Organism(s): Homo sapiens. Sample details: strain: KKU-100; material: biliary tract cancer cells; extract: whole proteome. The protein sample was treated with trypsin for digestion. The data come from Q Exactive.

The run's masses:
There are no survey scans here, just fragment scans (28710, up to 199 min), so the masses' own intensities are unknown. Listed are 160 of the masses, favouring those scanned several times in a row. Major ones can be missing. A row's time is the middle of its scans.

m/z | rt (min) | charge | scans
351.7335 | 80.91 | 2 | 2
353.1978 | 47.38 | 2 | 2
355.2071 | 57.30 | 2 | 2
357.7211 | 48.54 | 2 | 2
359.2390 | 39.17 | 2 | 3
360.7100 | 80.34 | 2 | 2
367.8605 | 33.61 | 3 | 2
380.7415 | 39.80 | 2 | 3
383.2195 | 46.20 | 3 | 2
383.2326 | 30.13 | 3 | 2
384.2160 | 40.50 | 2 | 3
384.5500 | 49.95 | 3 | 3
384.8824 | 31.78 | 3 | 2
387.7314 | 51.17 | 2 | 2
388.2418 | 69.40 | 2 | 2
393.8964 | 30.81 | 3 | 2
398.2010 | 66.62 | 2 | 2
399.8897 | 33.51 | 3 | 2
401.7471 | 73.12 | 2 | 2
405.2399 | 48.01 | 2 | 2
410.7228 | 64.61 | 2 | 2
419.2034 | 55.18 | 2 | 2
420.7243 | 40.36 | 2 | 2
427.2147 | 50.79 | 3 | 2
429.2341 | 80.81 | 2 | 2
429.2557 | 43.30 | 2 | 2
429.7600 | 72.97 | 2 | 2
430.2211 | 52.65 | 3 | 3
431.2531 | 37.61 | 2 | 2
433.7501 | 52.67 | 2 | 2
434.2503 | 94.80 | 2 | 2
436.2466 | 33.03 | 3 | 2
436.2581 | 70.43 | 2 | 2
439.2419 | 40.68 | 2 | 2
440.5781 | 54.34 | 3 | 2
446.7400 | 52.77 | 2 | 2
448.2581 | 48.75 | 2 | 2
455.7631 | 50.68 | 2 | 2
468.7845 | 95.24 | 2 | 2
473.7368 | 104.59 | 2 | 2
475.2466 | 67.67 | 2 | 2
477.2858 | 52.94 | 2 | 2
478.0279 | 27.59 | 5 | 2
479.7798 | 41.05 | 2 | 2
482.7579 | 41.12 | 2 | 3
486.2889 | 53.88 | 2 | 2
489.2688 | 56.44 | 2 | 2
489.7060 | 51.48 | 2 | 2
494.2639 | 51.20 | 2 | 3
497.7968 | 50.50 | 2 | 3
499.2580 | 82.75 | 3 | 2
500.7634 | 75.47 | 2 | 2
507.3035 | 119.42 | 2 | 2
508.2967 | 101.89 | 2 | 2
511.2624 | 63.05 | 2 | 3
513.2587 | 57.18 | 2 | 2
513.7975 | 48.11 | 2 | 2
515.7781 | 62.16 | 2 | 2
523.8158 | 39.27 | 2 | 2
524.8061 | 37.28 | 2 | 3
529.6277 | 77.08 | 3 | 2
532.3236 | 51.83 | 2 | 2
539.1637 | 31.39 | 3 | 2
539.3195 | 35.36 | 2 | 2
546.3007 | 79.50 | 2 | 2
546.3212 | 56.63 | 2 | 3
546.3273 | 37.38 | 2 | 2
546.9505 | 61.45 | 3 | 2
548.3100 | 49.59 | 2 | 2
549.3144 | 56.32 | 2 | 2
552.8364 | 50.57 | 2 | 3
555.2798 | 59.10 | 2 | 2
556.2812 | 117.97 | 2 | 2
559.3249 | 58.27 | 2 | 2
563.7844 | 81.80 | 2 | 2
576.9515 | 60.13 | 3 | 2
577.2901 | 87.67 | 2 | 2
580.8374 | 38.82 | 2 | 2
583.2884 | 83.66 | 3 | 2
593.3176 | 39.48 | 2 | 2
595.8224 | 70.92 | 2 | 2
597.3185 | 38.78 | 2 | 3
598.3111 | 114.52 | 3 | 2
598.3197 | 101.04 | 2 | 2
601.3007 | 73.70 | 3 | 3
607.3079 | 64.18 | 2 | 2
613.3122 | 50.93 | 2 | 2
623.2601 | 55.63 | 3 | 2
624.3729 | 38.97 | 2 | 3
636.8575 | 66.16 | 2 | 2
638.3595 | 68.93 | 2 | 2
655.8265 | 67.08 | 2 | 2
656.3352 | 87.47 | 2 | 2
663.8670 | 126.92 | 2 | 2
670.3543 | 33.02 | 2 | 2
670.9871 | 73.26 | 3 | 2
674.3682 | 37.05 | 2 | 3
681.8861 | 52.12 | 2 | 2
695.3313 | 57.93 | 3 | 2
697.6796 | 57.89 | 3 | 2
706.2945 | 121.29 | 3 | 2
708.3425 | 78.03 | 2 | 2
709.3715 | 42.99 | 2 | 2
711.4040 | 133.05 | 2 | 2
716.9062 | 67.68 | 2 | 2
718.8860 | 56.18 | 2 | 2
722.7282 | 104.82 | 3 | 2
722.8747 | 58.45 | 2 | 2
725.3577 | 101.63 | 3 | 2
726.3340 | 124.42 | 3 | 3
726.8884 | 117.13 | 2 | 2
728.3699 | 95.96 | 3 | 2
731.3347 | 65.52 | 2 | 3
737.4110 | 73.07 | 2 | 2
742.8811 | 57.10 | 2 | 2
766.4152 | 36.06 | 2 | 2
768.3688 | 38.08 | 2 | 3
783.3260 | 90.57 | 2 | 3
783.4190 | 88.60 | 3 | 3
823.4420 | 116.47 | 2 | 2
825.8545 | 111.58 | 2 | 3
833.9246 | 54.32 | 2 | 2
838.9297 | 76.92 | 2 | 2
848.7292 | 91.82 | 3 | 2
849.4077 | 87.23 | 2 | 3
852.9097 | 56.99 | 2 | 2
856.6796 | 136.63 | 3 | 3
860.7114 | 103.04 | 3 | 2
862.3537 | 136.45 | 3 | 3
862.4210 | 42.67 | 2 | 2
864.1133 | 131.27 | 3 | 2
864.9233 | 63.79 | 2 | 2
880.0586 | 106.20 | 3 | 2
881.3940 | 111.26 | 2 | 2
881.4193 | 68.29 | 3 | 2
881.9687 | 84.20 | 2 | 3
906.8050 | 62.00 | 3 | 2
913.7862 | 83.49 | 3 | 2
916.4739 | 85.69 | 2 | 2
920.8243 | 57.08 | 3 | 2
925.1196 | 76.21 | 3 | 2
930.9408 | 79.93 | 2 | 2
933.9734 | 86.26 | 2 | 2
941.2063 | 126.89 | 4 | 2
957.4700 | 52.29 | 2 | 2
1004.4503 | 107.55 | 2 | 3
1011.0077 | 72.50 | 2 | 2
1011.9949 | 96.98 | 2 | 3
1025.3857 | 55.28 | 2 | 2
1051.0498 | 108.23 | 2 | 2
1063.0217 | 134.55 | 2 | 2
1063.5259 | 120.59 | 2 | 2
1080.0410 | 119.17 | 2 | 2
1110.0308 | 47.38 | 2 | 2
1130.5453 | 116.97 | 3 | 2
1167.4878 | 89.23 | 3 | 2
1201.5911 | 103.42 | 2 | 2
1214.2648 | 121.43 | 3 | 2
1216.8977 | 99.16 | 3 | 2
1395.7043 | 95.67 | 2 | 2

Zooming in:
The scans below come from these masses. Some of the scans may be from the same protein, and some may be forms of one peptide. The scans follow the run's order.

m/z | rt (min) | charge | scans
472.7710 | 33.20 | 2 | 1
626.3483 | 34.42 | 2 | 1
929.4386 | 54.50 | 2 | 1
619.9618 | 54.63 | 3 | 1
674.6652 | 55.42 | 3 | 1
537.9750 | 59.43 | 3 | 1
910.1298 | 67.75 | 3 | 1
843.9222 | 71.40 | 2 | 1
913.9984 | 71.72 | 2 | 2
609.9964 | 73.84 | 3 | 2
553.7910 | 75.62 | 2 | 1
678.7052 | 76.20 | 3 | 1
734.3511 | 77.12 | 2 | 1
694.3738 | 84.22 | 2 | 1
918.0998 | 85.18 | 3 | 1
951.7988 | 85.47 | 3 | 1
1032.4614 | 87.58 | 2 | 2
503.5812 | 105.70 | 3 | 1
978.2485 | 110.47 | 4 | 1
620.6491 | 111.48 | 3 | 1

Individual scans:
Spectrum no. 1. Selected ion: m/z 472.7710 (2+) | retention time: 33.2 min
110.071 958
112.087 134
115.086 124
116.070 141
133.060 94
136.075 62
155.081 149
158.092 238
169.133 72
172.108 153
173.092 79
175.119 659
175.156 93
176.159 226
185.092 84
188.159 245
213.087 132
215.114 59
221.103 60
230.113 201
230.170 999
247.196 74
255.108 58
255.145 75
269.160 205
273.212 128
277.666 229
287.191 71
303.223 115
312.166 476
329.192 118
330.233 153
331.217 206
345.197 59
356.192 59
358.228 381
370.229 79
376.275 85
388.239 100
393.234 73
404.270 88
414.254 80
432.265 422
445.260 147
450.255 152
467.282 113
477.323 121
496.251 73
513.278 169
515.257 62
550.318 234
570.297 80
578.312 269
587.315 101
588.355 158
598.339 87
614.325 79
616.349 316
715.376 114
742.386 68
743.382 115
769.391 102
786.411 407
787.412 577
Shortlist:
- (tmt)-TTPSPGR 0.55
Source protein: Nuclear receptor coactivator 6 (NCOA6, Q14686), if the peptide is right
Fragment annotation: imm. R-NH3 (112.087) | y1-NH3 (158.092) | y1 (175.119) | y2-NH3 (215.114) | cleaved tag (230.170) | a1 (303.223) | y3-NH3 (312.166) | y3 (329.192) | b1 (331.217) | a2 (404.270) | b2-H2O (414.254) | b2 (432.265) | y5-NH3 (496.251) | y5 (513.278) | a4 (588.355) | b4-H2O (598.339) | y6 (614.325) | b4 (616.349)

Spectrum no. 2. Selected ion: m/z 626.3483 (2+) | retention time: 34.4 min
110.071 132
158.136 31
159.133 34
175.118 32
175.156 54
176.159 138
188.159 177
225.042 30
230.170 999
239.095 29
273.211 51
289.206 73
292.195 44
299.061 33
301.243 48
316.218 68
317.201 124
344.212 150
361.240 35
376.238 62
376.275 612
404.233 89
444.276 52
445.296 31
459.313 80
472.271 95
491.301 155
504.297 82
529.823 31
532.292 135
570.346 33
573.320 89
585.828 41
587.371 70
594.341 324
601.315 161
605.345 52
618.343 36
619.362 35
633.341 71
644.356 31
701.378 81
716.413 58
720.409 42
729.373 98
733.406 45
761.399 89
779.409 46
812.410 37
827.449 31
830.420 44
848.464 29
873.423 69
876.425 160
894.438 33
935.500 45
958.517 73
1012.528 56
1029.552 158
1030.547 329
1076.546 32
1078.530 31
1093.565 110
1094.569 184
Shortlist:
- (tmt)-SSQTQN(deam)K(tmt) 0.99
Source protein: Protein SET (SET, Q01105) (or a close relative)
Fragment annotation: cleaved tag (230.170) | a1 (289.206) | b1 (317.201) | a2 (376.238) | y1 (376.275) | b2 (404.233) | y2 (491.301) | a3 (504.297) | b3 (532.292) | a4 (605.345) | y3 (619.362) | b4 (633.341) | y4 (720.409) | a5 (733.406) | b5 (761.399) | y5 (848.464) | b6 (876.425) | y6 (935.500)

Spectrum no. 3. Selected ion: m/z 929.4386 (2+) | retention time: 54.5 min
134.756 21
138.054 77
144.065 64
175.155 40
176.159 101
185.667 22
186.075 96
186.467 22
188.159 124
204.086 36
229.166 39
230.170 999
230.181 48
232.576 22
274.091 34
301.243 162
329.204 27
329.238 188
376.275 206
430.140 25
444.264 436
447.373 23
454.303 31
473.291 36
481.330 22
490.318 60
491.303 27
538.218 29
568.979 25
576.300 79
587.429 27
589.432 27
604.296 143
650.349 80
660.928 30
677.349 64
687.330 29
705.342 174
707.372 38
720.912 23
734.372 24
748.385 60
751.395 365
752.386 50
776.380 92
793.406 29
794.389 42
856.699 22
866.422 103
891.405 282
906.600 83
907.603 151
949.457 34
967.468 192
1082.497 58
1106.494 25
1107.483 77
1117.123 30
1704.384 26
Shortlist:
- (tmt)-VDC(cam)TAN(deam)TN(deam)TC(cam)NK(tmt) 0.99
Source protein: Protein disulfide-isomerase A3 (PDIA3, P30101)
Fragment annotation: cleaved tag (230.170) | a1 (301.243) | b1 (329.238) | y1 (376.275) | b2 (444.264) | y2-NH3 (473.291) | y2 (490.318) | a3 (576.300) | b3 (604.296) | y3 (650.349) | a4 (677.349) | b4-H2O (687.330) | b4 (705.342) | y4-NH3 (734.372) | a5 (748.385) | y4 (751.395) | b5 (776.380) | y5 (866.422) | b6 (891.405) | y6-H2O (949.457) | y6 (967.468) | y7 (1082.497) | b8 (1107.483)

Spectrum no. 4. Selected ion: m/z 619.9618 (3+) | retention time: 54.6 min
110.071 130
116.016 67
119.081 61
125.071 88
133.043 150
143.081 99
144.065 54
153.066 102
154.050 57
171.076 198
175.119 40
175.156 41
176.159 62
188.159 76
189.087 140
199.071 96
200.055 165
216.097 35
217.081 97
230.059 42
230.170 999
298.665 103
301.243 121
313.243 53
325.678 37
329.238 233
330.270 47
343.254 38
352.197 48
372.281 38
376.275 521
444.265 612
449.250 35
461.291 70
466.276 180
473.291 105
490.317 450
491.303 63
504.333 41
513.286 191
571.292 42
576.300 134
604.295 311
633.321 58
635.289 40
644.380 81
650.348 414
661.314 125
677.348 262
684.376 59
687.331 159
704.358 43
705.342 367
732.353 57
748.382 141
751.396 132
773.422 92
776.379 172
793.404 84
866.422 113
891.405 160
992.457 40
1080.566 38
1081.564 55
Same neutral mass as scan 3, in a different charge state and at about the same time. Recurring here: that scan's b4, b5, b6, y1, y2, y3, y4 and y5.
Shortlist:
- (tmt)-VDC(cam)TAN(deam)TN(deam)TC(cam)NK(tmt) 0.99
Source protein: Protein disulfide-isomerase A3 (PDIA3, P30101)
Fragment annotation: imm. C(cam) (133.043) | internal N(deam)T-CO (189.087) | internal N(deam)T-H2O (199.071) | internal N(deam)T (217.081) | cleaved tag (230.170) | a1 (301.243) | y3(2+) (325.678) | b1 (329.238) | y1 (376.275) | b2 (444.265) | y2-NH3 (473.291) | y2 (490.317) | a3 (576.300) | b3 (604.295) | y3-NH3 (633.321) | y3 (650.348) | a4 (677.348) | b4-H2O (687.331) | b4 (705.342) | a5 (748.382) | y4 (751.396) | b5 (776.379) | y5 (866.422) | b6 (891.405) | b7 (992.457)

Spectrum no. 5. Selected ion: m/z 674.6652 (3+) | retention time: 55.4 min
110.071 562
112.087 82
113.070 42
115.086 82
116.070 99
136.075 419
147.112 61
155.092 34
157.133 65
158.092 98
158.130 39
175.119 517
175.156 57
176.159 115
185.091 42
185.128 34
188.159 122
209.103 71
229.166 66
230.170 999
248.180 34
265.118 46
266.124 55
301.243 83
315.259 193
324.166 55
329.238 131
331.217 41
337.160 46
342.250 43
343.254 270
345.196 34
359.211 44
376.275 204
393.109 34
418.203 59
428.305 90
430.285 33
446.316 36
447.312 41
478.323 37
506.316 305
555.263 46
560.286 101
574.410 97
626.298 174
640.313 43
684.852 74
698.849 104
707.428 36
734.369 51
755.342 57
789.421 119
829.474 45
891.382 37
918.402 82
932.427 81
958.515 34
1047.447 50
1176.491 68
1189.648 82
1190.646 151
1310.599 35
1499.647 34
Shortlist:
- (tmt)-IYPSREEYEAHQDR 0.99
Source protein: E3 ubiquitin-protein ligase RING1 (RING1, Q06587)
Fragment annotation: imm. H (110.071) | imm. R-NH3 (112.087) | imm. Y (136.075) | y1-NH3 (158.092) | y1 (175.119) | internal PS (185.091) | internal AH (209.103) | cleaved tag (230.170) | internal HQ (266.124) | a1 (315.259) | internal AHQ (337.160) | b1 (343.254) | y3 (418.203) | a2 (478.323) | b2 (506.316) | y4 (555.263) | y5 (626.298) | b9(2+) (698.849) | b10(2+) (734.369) | y6 (755.342) | b5-NH3 (829.474) | y7 (918.402) | b6-NH3 (958.515) | y8 (1047.447) | y9 (1176.491) | y12-NH3 (1499.647)

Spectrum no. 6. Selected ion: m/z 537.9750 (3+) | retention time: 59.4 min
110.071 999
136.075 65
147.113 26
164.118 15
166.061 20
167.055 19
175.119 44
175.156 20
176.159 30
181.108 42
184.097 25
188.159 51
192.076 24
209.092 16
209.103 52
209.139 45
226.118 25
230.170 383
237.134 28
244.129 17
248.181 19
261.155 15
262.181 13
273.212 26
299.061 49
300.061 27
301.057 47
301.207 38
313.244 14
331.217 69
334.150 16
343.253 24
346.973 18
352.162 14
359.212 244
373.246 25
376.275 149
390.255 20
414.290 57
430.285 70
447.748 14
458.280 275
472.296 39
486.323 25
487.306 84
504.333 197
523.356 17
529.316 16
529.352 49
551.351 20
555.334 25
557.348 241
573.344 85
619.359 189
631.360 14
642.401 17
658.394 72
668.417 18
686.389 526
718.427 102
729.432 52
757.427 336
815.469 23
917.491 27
Shortlist:
- (tmt)-EVVEAHVDQK(tmt) 0.99
Source protein: Glutamine amidotransferase-like class 1 domain-containing protein 3, mitochondrial (GATD3, P0DPI2)
Fragment annotation: imm. H (110.071) | internal AH-CO (181.108) | internal AH (209.103) | internal HV-CO (209.139) | cleaved tag (230.170) | internal HV (237.134) | a1 (331.217) | internal HVD (352.162) | b1 (359.212) | y1 (376.275) | a2 (430.285) | b6(2+) (447.748) | b2 (458.280) | y2-H2O (486.323) | y2-NH3 (487.306) | y2 (504.333) | a3 (529.352) | b3 (557.348) | y3 (619.359) | a4 (658.394) | b4 (686.389) | y4 (718.427) | a5 (729.432) | b5 (757.427)

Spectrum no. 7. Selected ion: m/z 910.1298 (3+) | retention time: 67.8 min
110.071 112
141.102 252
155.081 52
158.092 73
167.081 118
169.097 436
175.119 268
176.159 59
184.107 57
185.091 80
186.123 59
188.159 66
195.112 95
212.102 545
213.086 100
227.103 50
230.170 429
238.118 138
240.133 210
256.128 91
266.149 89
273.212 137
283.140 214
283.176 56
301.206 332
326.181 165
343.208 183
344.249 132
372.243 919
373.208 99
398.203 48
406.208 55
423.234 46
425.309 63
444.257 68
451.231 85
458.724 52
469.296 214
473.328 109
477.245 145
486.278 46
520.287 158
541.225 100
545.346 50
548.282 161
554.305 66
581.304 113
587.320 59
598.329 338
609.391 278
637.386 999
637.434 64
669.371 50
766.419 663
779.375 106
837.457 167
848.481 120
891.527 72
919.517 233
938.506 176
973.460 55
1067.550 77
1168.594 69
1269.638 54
Shortlist:
- (tmt)-AAPPAPNAPAAGEDTTETAPAPGTPAR 0.99
Source protein: GAS2-like protein 1 (GAS2L1, Q99501)
Fragment annotation: internal AP-CO (141.102) | internal PG (155.081) | y1-NH3 (158.092) | internal AP (169.097) | y1 (175.119) | internal PN-CO (184.107) | internal PP (195.112) | internal PN (212.102) | cleaved tag (230.170) | internal PGT-H2O (238.118) | internal APA (240.133) | internal PGT (256.128) | internal APP (266.149) | a1 (273.212) | internal APN (283.140) | b1 (301.206) | y3-NH3 (326.181) | y3 (343.208) | a2 (344.249) | b2 (372.243) | y4 (444.257) | internal PAPNA (451.231) | b3 (469.296) | internal PPAPN (477.245) | internal PAAGED (541.225) | internal PPAPNA (548.282) | y6-NH3 (581.304) | y6 (598.329) | a5 (609.391) | b5 (637.386) | y7 (669.371) | y8 (766.419) | y9 (837.457) | b7 (848.481) | a8 (891.527) | b8 (919.517) | y10 (938.506) | y11 (1067.550) | y12 (1168.594) | y13 (1269.638)

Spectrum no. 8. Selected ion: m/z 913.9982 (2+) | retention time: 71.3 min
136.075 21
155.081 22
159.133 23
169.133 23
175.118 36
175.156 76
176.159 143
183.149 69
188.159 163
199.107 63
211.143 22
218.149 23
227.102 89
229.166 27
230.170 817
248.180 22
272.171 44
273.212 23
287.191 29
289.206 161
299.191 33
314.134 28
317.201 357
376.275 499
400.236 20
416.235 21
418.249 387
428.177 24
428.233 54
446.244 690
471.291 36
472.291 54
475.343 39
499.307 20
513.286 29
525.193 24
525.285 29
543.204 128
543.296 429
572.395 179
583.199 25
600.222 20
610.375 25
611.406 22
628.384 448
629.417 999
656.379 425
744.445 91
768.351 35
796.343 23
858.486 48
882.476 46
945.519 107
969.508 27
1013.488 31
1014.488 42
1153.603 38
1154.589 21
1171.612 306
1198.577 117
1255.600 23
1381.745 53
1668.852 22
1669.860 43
Shortlist:
- (tmt)-SEPIPESNDGPVK(tmt) 0.99
Source protein: Protein disulfide-isomerase A3 (PDIA3, P30101)
Fragment annotation: internal GP (155.081) | internal PI-CO (183.149) | internal EP-CO (199.107) | internal PI (211.143) | internal EP (227.102) | cleaved tag (230.170) | a1 (289.206) | internal PES (314.134) | b1 (317.201) | y1 (376.275) | a2 (418.249) | internal PESN (428.177) | b2-H2O (428.233) | b2 (446.244) | y2 (475.343) | b3-H2O (525.285) | internal PESND (543.204) | b3 (543.296) | y3 (572.395) | internal PESNDG (600.222) | y4-H2O (611.406) | a4 (628.384) | y4 (629.417) | b4 (656.379) | y5 (744.445) | y6 (858.486) | b6 (882.476) | y7 (945.519) | b7 (969.508) | y9-H2O (1153.603) | y9-NH3 (1154.589) | y9 (1171.612) | b9 (1198.577) | b10 (1255.600) | y11 (1381.745)

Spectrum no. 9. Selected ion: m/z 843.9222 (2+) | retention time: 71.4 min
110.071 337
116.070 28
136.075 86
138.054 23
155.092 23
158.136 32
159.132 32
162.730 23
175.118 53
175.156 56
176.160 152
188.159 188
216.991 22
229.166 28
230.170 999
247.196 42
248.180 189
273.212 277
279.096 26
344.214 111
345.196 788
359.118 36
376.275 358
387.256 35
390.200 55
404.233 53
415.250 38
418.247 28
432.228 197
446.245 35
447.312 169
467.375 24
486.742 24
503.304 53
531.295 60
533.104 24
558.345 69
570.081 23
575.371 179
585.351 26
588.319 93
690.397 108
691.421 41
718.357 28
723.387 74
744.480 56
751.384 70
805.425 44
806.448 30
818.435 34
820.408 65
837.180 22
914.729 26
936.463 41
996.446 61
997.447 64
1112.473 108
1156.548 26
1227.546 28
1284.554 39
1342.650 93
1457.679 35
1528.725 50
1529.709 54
Shortlist:
- (tmt)-N(deam)SVGYMDDQAK(tmt) 0.99
Source protein: Collagen alpha-2(V) chain (COL5A2, P05997)
Fragment annotation: imm. Y (136.075) | cleaved tag (230.170) | b1 (345.196) | internal DDQ (359.118) | y1 (376.275) | a2 (404.233) | b2 (432.228) | y2 (447.312) | a3 (503.304) | b3 (531.295) | y3-NH3 (558.345) | y3 (575.371) | b4 (588.319) | y4 (690.397) | a5 (723.387) | b5 (751.384) | y5 (805.425) | y6 (936.463) | b7 (997.447) | b8 (1112.473) | y8 (1156.548) | y10 (1342.650)

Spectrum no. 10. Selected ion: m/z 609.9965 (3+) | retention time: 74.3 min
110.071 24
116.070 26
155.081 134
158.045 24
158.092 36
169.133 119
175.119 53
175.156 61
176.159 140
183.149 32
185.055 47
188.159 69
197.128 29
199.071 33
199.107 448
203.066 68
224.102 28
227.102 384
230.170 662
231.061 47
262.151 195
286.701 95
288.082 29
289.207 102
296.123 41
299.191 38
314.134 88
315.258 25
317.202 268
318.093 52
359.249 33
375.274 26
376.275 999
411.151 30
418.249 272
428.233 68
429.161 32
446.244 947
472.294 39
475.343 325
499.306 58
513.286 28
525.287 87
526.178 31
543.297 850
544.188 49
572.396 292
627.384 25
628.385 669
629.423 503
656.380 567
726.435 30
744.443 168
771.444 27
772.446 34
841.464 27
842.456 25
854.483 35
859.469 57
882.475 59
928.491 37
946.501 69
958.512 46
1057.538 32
Compared with scan 8, this peptide measures about 0.99 Da heavier. Shared peaks include that scan's b3, b4, b6, y1, y2, y3, y4 and y5. Shifted by that mass: scan 8's y6 to 859.469, y7 to 946.501.
Shortlist:
- (tmt)-SEPIPESN(deam)DGPVK(tmt) 0.99
Source protein: Protein disulfide-isomerase A3 (PDIA3, P30101)
Fragment annotation: internal GP (155.081) | internal PV-CO (169.133) | internal SN(deam)-H2O (185.055) | internal PV (197.128) | internal EP-CO (199.107) | internal SN(deam) (203.066) | internal EP (227.102) | cleaved tag (230.170) | internal N(deam)D (231.061) | y3(2+) (286.701) | internal N(deam)DG (288.082) | a1 (289.207) | internal PES-H2O (296.123) | internal PES (314.134) | b1 (317.202) | internal SN(deam)D (318.093) | y1-NH3 (359.249) | y1 (376.275) | a2 (418.249) | b2-H2O (428.233) | internal PESN(deam) (429.161) | b2 (446.244) | y2 (475.343) | b3-H2O (525.287) | b3 (543.297) | internal PESN(deam)D (544.188) | y3 (572.396) | a4 (628.385) | y4 (629.423) | b4 (656.380) | y5-H2O (726.435) | y5 (744.443) | y6-H2O (841.464) | a6 (854.483) | y6 (859.469) | b6 (882.475) | y7-H2O (928.491) | y7 (946.501) | y8-H2O (1057.538)

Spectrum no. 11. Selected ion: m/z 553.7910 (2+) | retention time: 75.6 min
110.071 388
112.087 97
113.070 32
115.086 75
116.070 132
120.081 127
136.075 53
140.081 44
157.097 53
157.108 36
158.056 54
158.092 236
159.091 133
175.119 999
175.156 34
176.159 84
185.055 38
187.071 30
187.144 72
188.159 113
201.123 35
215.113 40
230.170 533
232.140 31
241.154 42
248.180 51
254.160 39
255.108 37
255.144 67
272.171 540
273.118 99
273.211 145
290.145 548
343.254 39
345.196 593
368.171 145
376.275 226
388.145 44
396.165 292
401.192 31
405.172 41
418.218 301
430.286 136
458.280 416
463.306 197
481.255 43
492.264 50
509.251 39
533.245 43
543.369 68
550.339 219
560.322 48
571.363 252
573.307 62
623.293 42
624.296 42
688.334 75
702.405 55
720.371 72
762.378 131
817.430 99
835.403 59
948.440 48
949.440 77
Shortlist:
- (tmt)-DLLMN(deam)DR 0.99
Source protein: Sister chromatid cohesion protein PDS5 homolog B (PDS5B, Q9NTI5) (or a close relative)
Fragment annotation: imm. R-NH3 (112.087) | y1-H2O (157.108) | y1-NH3 (158.092) | y1 (175.119) | cleaved tag (230.170) | y2-NH3 (273.118) | y2 (290.145) | b1 (345.196) | y3-NH3 (388.145) | y3 (405.172) | a2 (430.286) | b2 (458.280) | a3 (543.369) | b3 (571.363) | b4 (702.405) | y6 (762.378) | b5 (817.430)

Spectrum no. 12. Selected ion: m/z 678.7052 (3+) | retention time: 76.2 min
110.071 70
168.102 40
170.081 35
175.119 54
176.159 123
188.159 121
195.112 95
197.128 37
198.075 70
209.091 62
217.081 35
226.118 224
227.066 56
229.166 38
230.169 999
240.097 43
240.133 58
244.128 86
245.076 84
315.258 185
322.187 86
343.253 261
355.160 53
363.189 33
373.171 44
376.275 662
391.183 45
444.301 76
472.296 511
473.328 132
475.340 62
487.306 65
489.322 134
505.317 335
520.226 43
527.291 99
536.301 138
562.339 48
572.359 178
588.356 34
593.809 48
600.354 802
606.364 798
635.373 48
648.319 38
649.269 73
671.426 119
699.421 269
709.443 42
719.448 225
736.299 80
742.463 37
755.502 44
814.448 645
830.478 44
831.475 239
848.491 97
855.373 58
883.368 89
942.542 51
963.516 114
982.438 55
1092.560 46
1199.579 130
Shortlist:
- IEQVDK(tmt)EDEITEK(tmt) 0.99
Source protein: Nucleolar protein 58 (NOP58, Q9Y2X3)
Fragment annotation: cleaved tag (230.169) | y1 (376.275) | y2-H2O (487.306) | y2 (505.317) | b7-H2O(2+) (527.291) | b7(2+) (536.301) | internal VDK(tmt) (572.359) | y3-H2O (588.356) | b8(2+) (593.809) | y3 (606.364) | y4 (719.448) | y5-H2O (830.478) | y5 (848.491) | b6 (942.542) | y6 (963.516) | y7 (1092.560)

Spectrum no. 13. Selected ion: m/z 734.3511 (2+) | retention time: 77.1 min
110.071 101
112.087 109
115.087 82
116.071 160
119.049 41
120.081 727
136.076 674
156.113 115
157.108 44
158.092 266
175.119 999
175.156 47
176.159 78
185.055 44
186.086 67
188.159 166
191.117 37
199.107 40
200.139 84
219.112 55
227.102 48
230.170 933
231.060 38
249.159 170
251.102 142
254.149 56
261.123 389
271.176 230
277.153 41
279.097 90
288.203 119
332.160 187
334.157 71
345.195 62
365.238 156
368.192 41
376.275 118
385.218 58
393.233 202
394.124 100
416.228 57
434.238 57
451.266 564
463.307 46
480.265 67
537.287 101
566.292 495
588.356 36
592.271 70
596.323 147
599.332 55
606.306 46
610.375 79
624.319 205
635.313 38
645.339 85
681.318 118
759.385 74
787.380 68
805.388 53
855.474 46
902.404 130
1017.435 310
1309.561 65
Shortlist:
- (tmt)-YSGSYN(deam)DYLR 0.99
Source protein: RNA-binding protein 14 (RBM14, Q96PK6)
Fragment annotation: imm. R-NH3 (112.087) | imm. Y (136.076) | y1-H2O (157.108) | y1-NH3 (158.092) | y1 (175.119) | cleaved tag (230.170) | internal N(deam)D (231.060) | internal YL-CO (249.159) | internal SY (251.102) | y2-NH3 (271.176) | internal YL (277.153) | internal YN(deam) (279.097) | y2 (288.203) | y5-H2O(2+) (332.160) | a1 (365.238) | b1 (393.233) | internal YN(deam)D (394.124) | y3-NH3 (434.238) | y3 (451.266) | b2 (480.265) | b3 (537.287) | y4 (566.292) | a4 (596.323) | b4-H2O (606.306) | b4 (624.319) | y5 (681.318) | a5 (759.385) | b5 (787.380) | b6 (902.404) | b7 (1017.435)

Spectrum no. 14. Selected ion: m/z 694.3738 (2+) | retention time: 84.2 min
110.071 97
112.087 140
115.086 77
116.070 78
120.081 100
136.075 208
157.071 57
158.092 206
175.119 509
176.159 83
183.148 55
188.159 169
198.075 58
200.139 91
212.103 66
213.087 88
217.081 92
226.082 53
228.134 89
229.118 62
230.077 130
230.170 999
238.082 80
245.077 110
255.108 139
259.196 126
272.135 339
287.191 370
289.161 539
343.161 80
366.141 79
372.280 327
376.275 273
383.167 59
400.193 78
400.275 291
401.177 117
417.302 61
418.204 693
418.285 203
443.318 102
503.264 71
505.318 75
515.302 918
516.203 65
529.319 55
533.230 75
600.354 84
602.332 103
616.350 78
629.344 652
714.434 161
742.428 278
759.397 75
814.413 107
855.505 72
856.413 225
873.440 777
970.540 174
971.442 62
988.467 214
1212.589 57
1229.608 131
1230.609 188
Shortlist:
- (tmt)-GLN(deam)NLLDENR 0.99
Source protein: Cullin-4B (CUL4B, Q13620)
Fragment annotation: imm. R-NH3 (112.087) | y1-NH3 (158.092) | y1 (175.119) | internal NL-CO (200.139) | internal DE-CO (217.081) | internal NL (228.134) | internal LN(deam) (229.118) | internal N(deam)N (230.077) | cleaved tag (230.170) | internal DE (245.077) | a1 (259.196) | y2-NH3 (272.135) | b1 (287.191) | y2 (289.161) | internal LN(deam)N (343.161) | a2 (372.280) | y3-H2O (400.193) | b2 (400.275) | y3-NH3 (401.177) | y3 (418.204) | b3 (515.302) | y4-NH3 (516.203) | y4 (533.230) | b4 (629.344) | a5 (714.434) | b5 (742.428) | y6 (759.397) | b6 (855.505) | y7-NH3 (856.413) | y7 (873.440) | b7 (970.540) | y8-NH3 (971.442) | y8 (988.467)

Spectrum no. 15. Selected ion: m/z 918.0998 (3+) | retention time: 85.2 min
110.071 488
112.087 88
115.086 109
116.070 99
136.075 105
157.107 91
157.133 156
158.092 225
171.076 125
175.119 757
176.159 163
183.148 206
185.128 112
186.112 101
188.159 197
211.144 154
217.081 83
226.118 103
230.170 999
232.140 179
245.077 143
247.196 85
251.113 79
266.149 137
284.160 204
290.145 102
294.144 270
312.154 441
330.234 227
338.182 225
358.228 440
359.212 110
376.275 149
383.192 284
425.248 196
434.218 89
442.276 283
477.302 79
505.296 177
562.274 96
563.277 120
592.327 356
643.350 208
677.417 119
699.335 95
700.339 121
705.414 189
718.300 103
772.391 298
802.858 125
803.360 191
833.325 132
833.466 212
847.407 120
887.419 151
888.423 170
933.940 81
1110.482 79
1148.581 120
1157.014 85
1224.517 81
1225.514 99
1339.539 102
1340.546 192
Shortlist:
- (tmt)-QFSIQAEDERESTDDESNPLGR 0.99
Source protein: Isoform 3 of E3 ubiquitin-protein ligase TRIP12 (TRIP12, Q14669-3) (or a close relative)
Fragment annotation: imm. R-NH3 (112.087) | y1-H2O (157.107) | y1-NH3 (158.092) | y1 (175.119) | cleaved tag (230.170) | y2 (232.140) | a1 (330.234) | b1 (358.228) | y4-NH3 (425.248) | y4 (442.276) | a2 (477.302) | b2 (505.296) | b3 (592.327) | y6 (643.350) | a4 (677.417) | b4 (705.414) | y7 (772.391) | y14(2+) (802.858) | y14(2+) 13C (803.360) | b5 (833.466) | y8 (887.419) | y8 13C (888.423) | b8 (1148.581)

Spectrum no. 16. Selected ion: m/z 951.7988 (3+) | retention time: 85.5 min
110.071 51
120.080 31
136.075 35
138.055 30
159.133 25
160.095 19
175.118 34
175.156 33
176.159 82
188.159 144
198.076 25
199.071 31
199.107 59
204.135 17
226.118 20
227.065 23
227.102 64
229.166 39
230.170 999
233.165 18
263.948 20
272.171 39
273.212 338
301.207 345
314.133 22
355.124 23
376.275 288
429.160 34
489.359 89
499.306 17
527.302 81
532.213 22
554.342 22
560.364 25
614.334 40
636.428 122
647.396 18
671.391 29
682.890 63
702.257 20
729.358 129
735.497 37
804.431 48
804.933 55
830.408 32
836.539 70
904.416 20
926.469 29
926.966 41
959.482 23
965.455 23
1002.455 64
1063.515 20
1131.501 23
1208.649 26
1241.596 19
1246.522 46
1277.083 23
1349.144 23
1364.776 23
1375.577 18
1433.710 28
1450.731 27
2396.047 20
Shortlist:
- (tmt)-APESDTGDEDQDQERDTVFLK(tmt) 0.99
Source protein: Band 4.1-like protein 1 (EPB41L1, Q9H4G0)
Fragment annotation: imm. F (120.080) | internal PE-CO (199.107) | internal PE (227.102) | cleaved tag (230.170) | a1 (273.212) | b1 (301.207) | internal PES (314.133) | y1 (376.275) | internal PESD (429.160) | y2 (489.359) | a3 (499.306) | b3 (527.302) | y7(2+) (554.342) | b4 (614.334) | y3 (636.428) | y9(2+) (682.890) | b5 (729.358) | y4 (735.497) | y11(2+) (804.431) | y11(2+) 13C (804.933) | b6 (830.408) | y5 (836.539) | y13(2+) (926.469) | y13(2+) 13C (926.966) | b8 (1002.455) | b9 (1131.501) | b10 (1246.522) | y20(2+) (1277.083) | y9 (1364.776)

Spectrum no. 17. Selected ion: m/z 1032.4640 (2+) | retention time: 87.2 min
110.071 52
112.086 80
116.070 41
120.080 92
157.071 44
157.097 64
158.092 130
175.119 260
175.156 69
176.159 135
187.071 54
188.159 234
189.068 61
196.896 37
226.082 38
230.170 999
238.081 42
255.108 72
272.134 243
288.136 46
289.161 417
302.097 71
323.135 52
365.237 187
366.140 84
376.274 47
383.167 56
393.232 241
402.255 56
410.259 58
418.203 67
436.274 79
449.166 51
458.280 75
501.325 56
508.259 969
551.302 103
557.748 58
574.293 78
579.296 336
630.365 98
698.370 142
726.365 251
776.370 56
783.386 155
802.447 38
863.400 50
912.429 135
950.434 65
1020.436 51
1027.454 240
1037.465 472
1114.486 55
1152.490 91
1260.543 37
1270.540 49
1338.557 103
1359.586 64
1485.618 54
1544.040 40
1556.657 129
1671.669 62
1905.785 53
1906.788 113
Shortlist:
- (tmt)-YDAFGEDSSSAMGVENR 0.99
Source protein: Nucleolar protein 58 (NOP58, Q9Y2X3)
Fragment annotation: imm. R-NH3 (112.086) | imm. F (120.080) | internal GV (157.097) | y1-NH3 (158.092) | y1 (175.119) | internal DA (187.071) | internal MG (189.068) | cleaved tag (230.170) | y2-NH3 (272.134) | internal MGV (288.136) | y2 (289.161) | internal GED (302.097) | a1 (365.237) | b1 (393.232) | y3 (418.203) | internal FGED (449.166) | b2 (508.259) | a3 (551.302) | y5 (574.293) | b3 (579.296) | a4 (698.370) | b4 (726.365) | y7 (776.370) | b5 (783.386) | y8 (863.400) | b6 (912.429) | y9 (950.434) | y10-NH3 (1020.436) | b7 (1027.454) | y10 (1037.465) | b8 (1114.486) | y11 (1152.490) | b10-H2O (1270.540) | y13 (1338.557) | b11 (1359.586) | y14 (1485.618) | y15 (1556.657)

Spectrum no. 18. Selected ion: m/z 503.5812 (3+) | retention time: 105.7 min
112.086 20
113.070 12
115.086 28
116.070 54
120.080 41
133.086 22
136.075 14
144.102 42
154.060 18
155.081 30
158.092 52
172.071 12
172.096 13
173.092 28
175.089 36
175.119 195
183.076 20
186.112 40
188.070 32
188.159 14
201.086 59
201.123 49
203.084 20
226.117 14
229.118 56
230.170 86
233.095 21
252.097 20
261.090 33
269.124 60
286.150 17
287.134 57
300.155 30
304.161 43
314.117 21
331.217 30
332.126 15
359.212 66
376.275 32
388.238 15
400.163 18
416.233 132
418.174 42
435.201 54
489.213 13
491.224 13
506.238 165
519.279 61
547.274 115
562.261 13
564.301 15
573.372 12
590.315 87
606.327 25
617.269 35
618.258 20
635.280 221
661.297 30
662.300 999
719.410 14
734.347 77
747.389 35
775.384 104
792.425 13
Shortlist:
- (tmt)-EGMN(deam)IVEAMER 0.99
Source protein: Peptidyl-prolyl cis-trans isomerase A (PPIA, P62937)
Fragment annotation: imm. R-NH3 (112.086) | y1-NH3 (158.092) | internal EA-CO (173.092) | internal AM-CO (175.089) | y1 (175.119) | internal EA-H2O (183.076) | internal EA (201.086) | internal N(deam)I-CO (201.123) | internal AM (203.084) | internal N(deam)I (229.118) | cleaved tag (230.170) | internal ME-CO (233.095) | internal ME (261.090) | y2-H2O (286.150) | y2-NH3 (287.134) | internal VEA (300.155) | y2 (304.161) | internal EAM-H2O (314.117) | a1 (331.217) | internal EAM (332.126) | b1 (359.212) | a2 (388.238) | b2 (416.233) | y3-NH3 (418.174) | y3 (435.201) | y4-NH3 (489.213) | y4 (506.238) | a3 (519.279) | b3 (547.274) | y5-H2O (617.269) | y5-NH3 (618.258) | y5 (635.280) | b4 (662.300) | y6 (734.347) | a5 (747.389) | b5 (775.384)

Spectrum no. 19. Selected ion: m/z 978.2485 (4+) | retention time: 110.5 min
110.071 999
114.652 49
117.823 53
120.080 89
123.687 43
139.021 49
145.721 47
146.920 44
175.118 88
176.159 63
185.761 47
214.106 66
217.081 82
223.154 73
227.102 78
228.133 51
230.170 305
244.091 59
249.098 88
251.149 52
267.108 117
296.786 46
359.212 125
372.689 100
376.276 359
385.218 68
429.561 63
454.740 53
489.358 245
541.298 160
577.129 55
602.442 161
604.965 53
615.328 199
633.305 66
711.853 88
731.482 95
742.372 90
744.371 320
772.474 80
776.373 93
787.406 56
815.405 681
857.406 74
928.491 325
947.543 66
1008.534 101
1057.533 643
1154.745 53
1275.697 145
Shortlist:
- (tmt)-EQQEAIEHIDEVQN(deam)EIDRLNEQASEEILK(tmt) via the M+1 peak 0.60
- (tmt)-EQQEAIEHIDEVQ(deam)NEIDRLNEQASEEILK(tmt) via the M+1 peak 0.10
- (tmt)-EQQEAIEHIDEVQN(deam)EIDRLN(deam)EQASEEILK(tmt) 0.10
Source protein: Protein SET (SET, Q01105)
Fragment annotation (top candidate): imm. H (110.071) | internal SE (217.081) | internal HI-CO (223.154) | internal VQ (228.133) | cleaved tag (230.170) | internal QN(deam) (244.091) | internal EH-H2O (249.098) | internal HI (251.149) | internal EH (267.108) | b1 (359.212) | y1 (376.276) | internal IDR (385.218) | y2 (489.358) | y3 (602.442) | b3 (615.328) | b10(2+) (711.853) | y4 (731.482) | b4 (744.371) | b11(2+) (776.373) | b5 (815.405) | b6 (928.491) | y15(2+) (1008.534) | b7 (1057.533) | y9 (1275.697)

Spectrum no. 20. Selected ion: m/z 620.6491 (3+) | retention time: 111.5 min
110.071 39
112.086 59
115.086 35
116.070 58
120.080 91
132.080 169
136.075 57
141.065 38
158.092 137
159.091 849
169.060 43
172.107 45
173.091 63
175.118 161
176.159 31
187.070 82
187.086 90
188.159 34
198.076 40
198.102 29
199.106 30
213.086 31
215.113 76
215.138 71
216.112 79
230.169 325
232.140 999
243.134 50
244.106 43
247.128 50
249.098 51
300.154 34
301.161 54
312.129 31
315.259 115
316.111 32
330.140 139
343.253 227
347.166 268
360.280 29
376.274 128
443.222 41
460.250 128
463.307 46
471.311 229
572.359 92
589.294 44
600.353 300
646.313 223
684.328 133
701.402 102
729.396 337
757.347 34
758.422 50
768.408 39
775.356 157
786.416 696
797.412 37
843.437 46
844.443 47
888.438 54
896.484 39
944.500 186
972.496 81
Shortlist:
- (tmt)-LQEEGWLEGELN(deam)GR 0.99
Source protein: CD2-associated protein (CD2AP, Q9Y5K6)
Fragment annotation: imm. R-NH3 (112.086) | y1-NH3 (158.092) | imm. W (159.091) | internal EG-H2O (169.060) | y1 (175.118) | internal EG (187.070) | y2-NH3 (215.113) | internal LE-CO (215.138) | internal GW-CO (216.112) | cleaved tag (230.169) | y2 (232.140) | internal LE (243.134) | internal GW (244.106) | internal LEG (300.154) | a1 (315.259) | internal EEG (316.111) | y3-NH3 (330.140) | b1 (343.253) | y3 (347.166) | y4-NH3 (443.222) | y4 (460.250) | b2 (471.311) | a3 (572.359) | y5 (589.294) | b3 (600.353) | y6 (646.313) | a4 (701.402) | b4 (729.396) | y7-H2O (757.347) | a5 (758.422) | b5-H2O (768.408) | y7 (775.356) | b5 (786.416) | y8 (888.438) | a6 (944.500) | b6 (972.496)

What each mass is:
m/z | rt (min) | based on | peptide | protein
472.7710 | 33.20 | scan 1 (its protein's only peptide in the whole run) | (tmt)-TTPSPGR (uncertain) | NCOA6, if the peptide is right (rests on one peptide)
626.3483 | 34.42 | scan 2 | (tmt)-SSQTQN(deam)K(tmt) | SET (or a close relative)
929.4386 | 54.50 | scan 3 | (tmt)-VDC(cam)TAN(deam)TN(deam)TC(cam)NK(tmt) | PDIA3
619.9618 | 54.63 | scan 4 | (tmt)-VDC(cam)TAN(deam)TN(deam)TC(cam)NK(tmt) | PDIA3
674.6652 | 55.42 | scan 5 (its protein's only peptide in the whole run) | (tmt)-IYPSREEYEAHQDR | RING1 (rests on one peptide)
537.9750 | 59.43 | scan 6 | (tmt)-EVVEAHVDQK(tmt) | GATD3
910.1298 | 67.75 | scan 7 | (tmt)-AAPPAPNAPAAGEDTTETAPAPGTPAR | GAS2L1
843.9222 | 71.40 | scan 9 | (tmt)-N(deam)SVGYMDDQAK(tmt) | COL5A2
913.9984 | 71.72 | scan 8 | (tmt)-SEPIPESNDGPVK(tmt) | PDIA3
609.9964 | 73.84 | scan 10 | (tmt)-SEPIPESN(deam)DGPVK(tmt) | PDIA3
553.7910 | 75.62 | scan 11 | (tmt)-DLLMN(deam)DR | PDS5B (or a close relative)
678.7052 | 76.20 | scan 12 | IEQVDK(tmt)EDEITEK(tmt) | NOP58
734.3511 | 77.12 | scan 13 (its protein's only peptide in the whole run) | (tmt)-YSGSYN(deam)DYLR | RBM14 (rests on one peptide)
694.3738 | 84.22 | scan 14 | (tmt)-GLN(deam)NLLDENR | CUL4B
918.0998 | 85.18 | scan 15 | (tmt)-QFSIQAEDERESTDDESNPLGR | TRIP12 (or a close relative)
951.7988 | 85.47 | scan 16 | (tmt)-APESDTGDEDQDQERDTVFLK(tmt) | EPB41L1
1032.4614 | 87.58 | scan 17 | (tmt)-YDAFGEDSSSAMGVENR | NOP58
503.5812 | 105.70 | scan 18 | (tmt)-EGMN(deam)IVEAMER | PPIA
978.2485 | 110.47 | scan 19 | (tmt)-EQQEAIEHIDEVQN(deam)EIDRLNEQASEEILK(tmt) via the M+1 peak (modification uncertain) | SET
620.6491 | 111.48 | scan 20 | (tmt)-LQEEGWLEGELN(deam)GR | CD2AP

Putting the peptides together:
- Scans 2 and 19: 2 peptides of Protein SET (SET, Q01105). These scans cover residues 40-68 and 183-189 of its 290 residues. 1 of the peptides could also come from a close relative.
- Scans 3, 4, 8 and 10: 2 peptides of Protein disulfide-isomerase A3 (PDIA3, P30101). These scans cover residues 83-94 and 367-379 of its 505 residues.
- Scans 12 and 17: 2 peptides of Nucleolar protein 58 (NOP58, Q9Y2X3). These scans cover residues 372-388 and 445-457 of its 529 residues.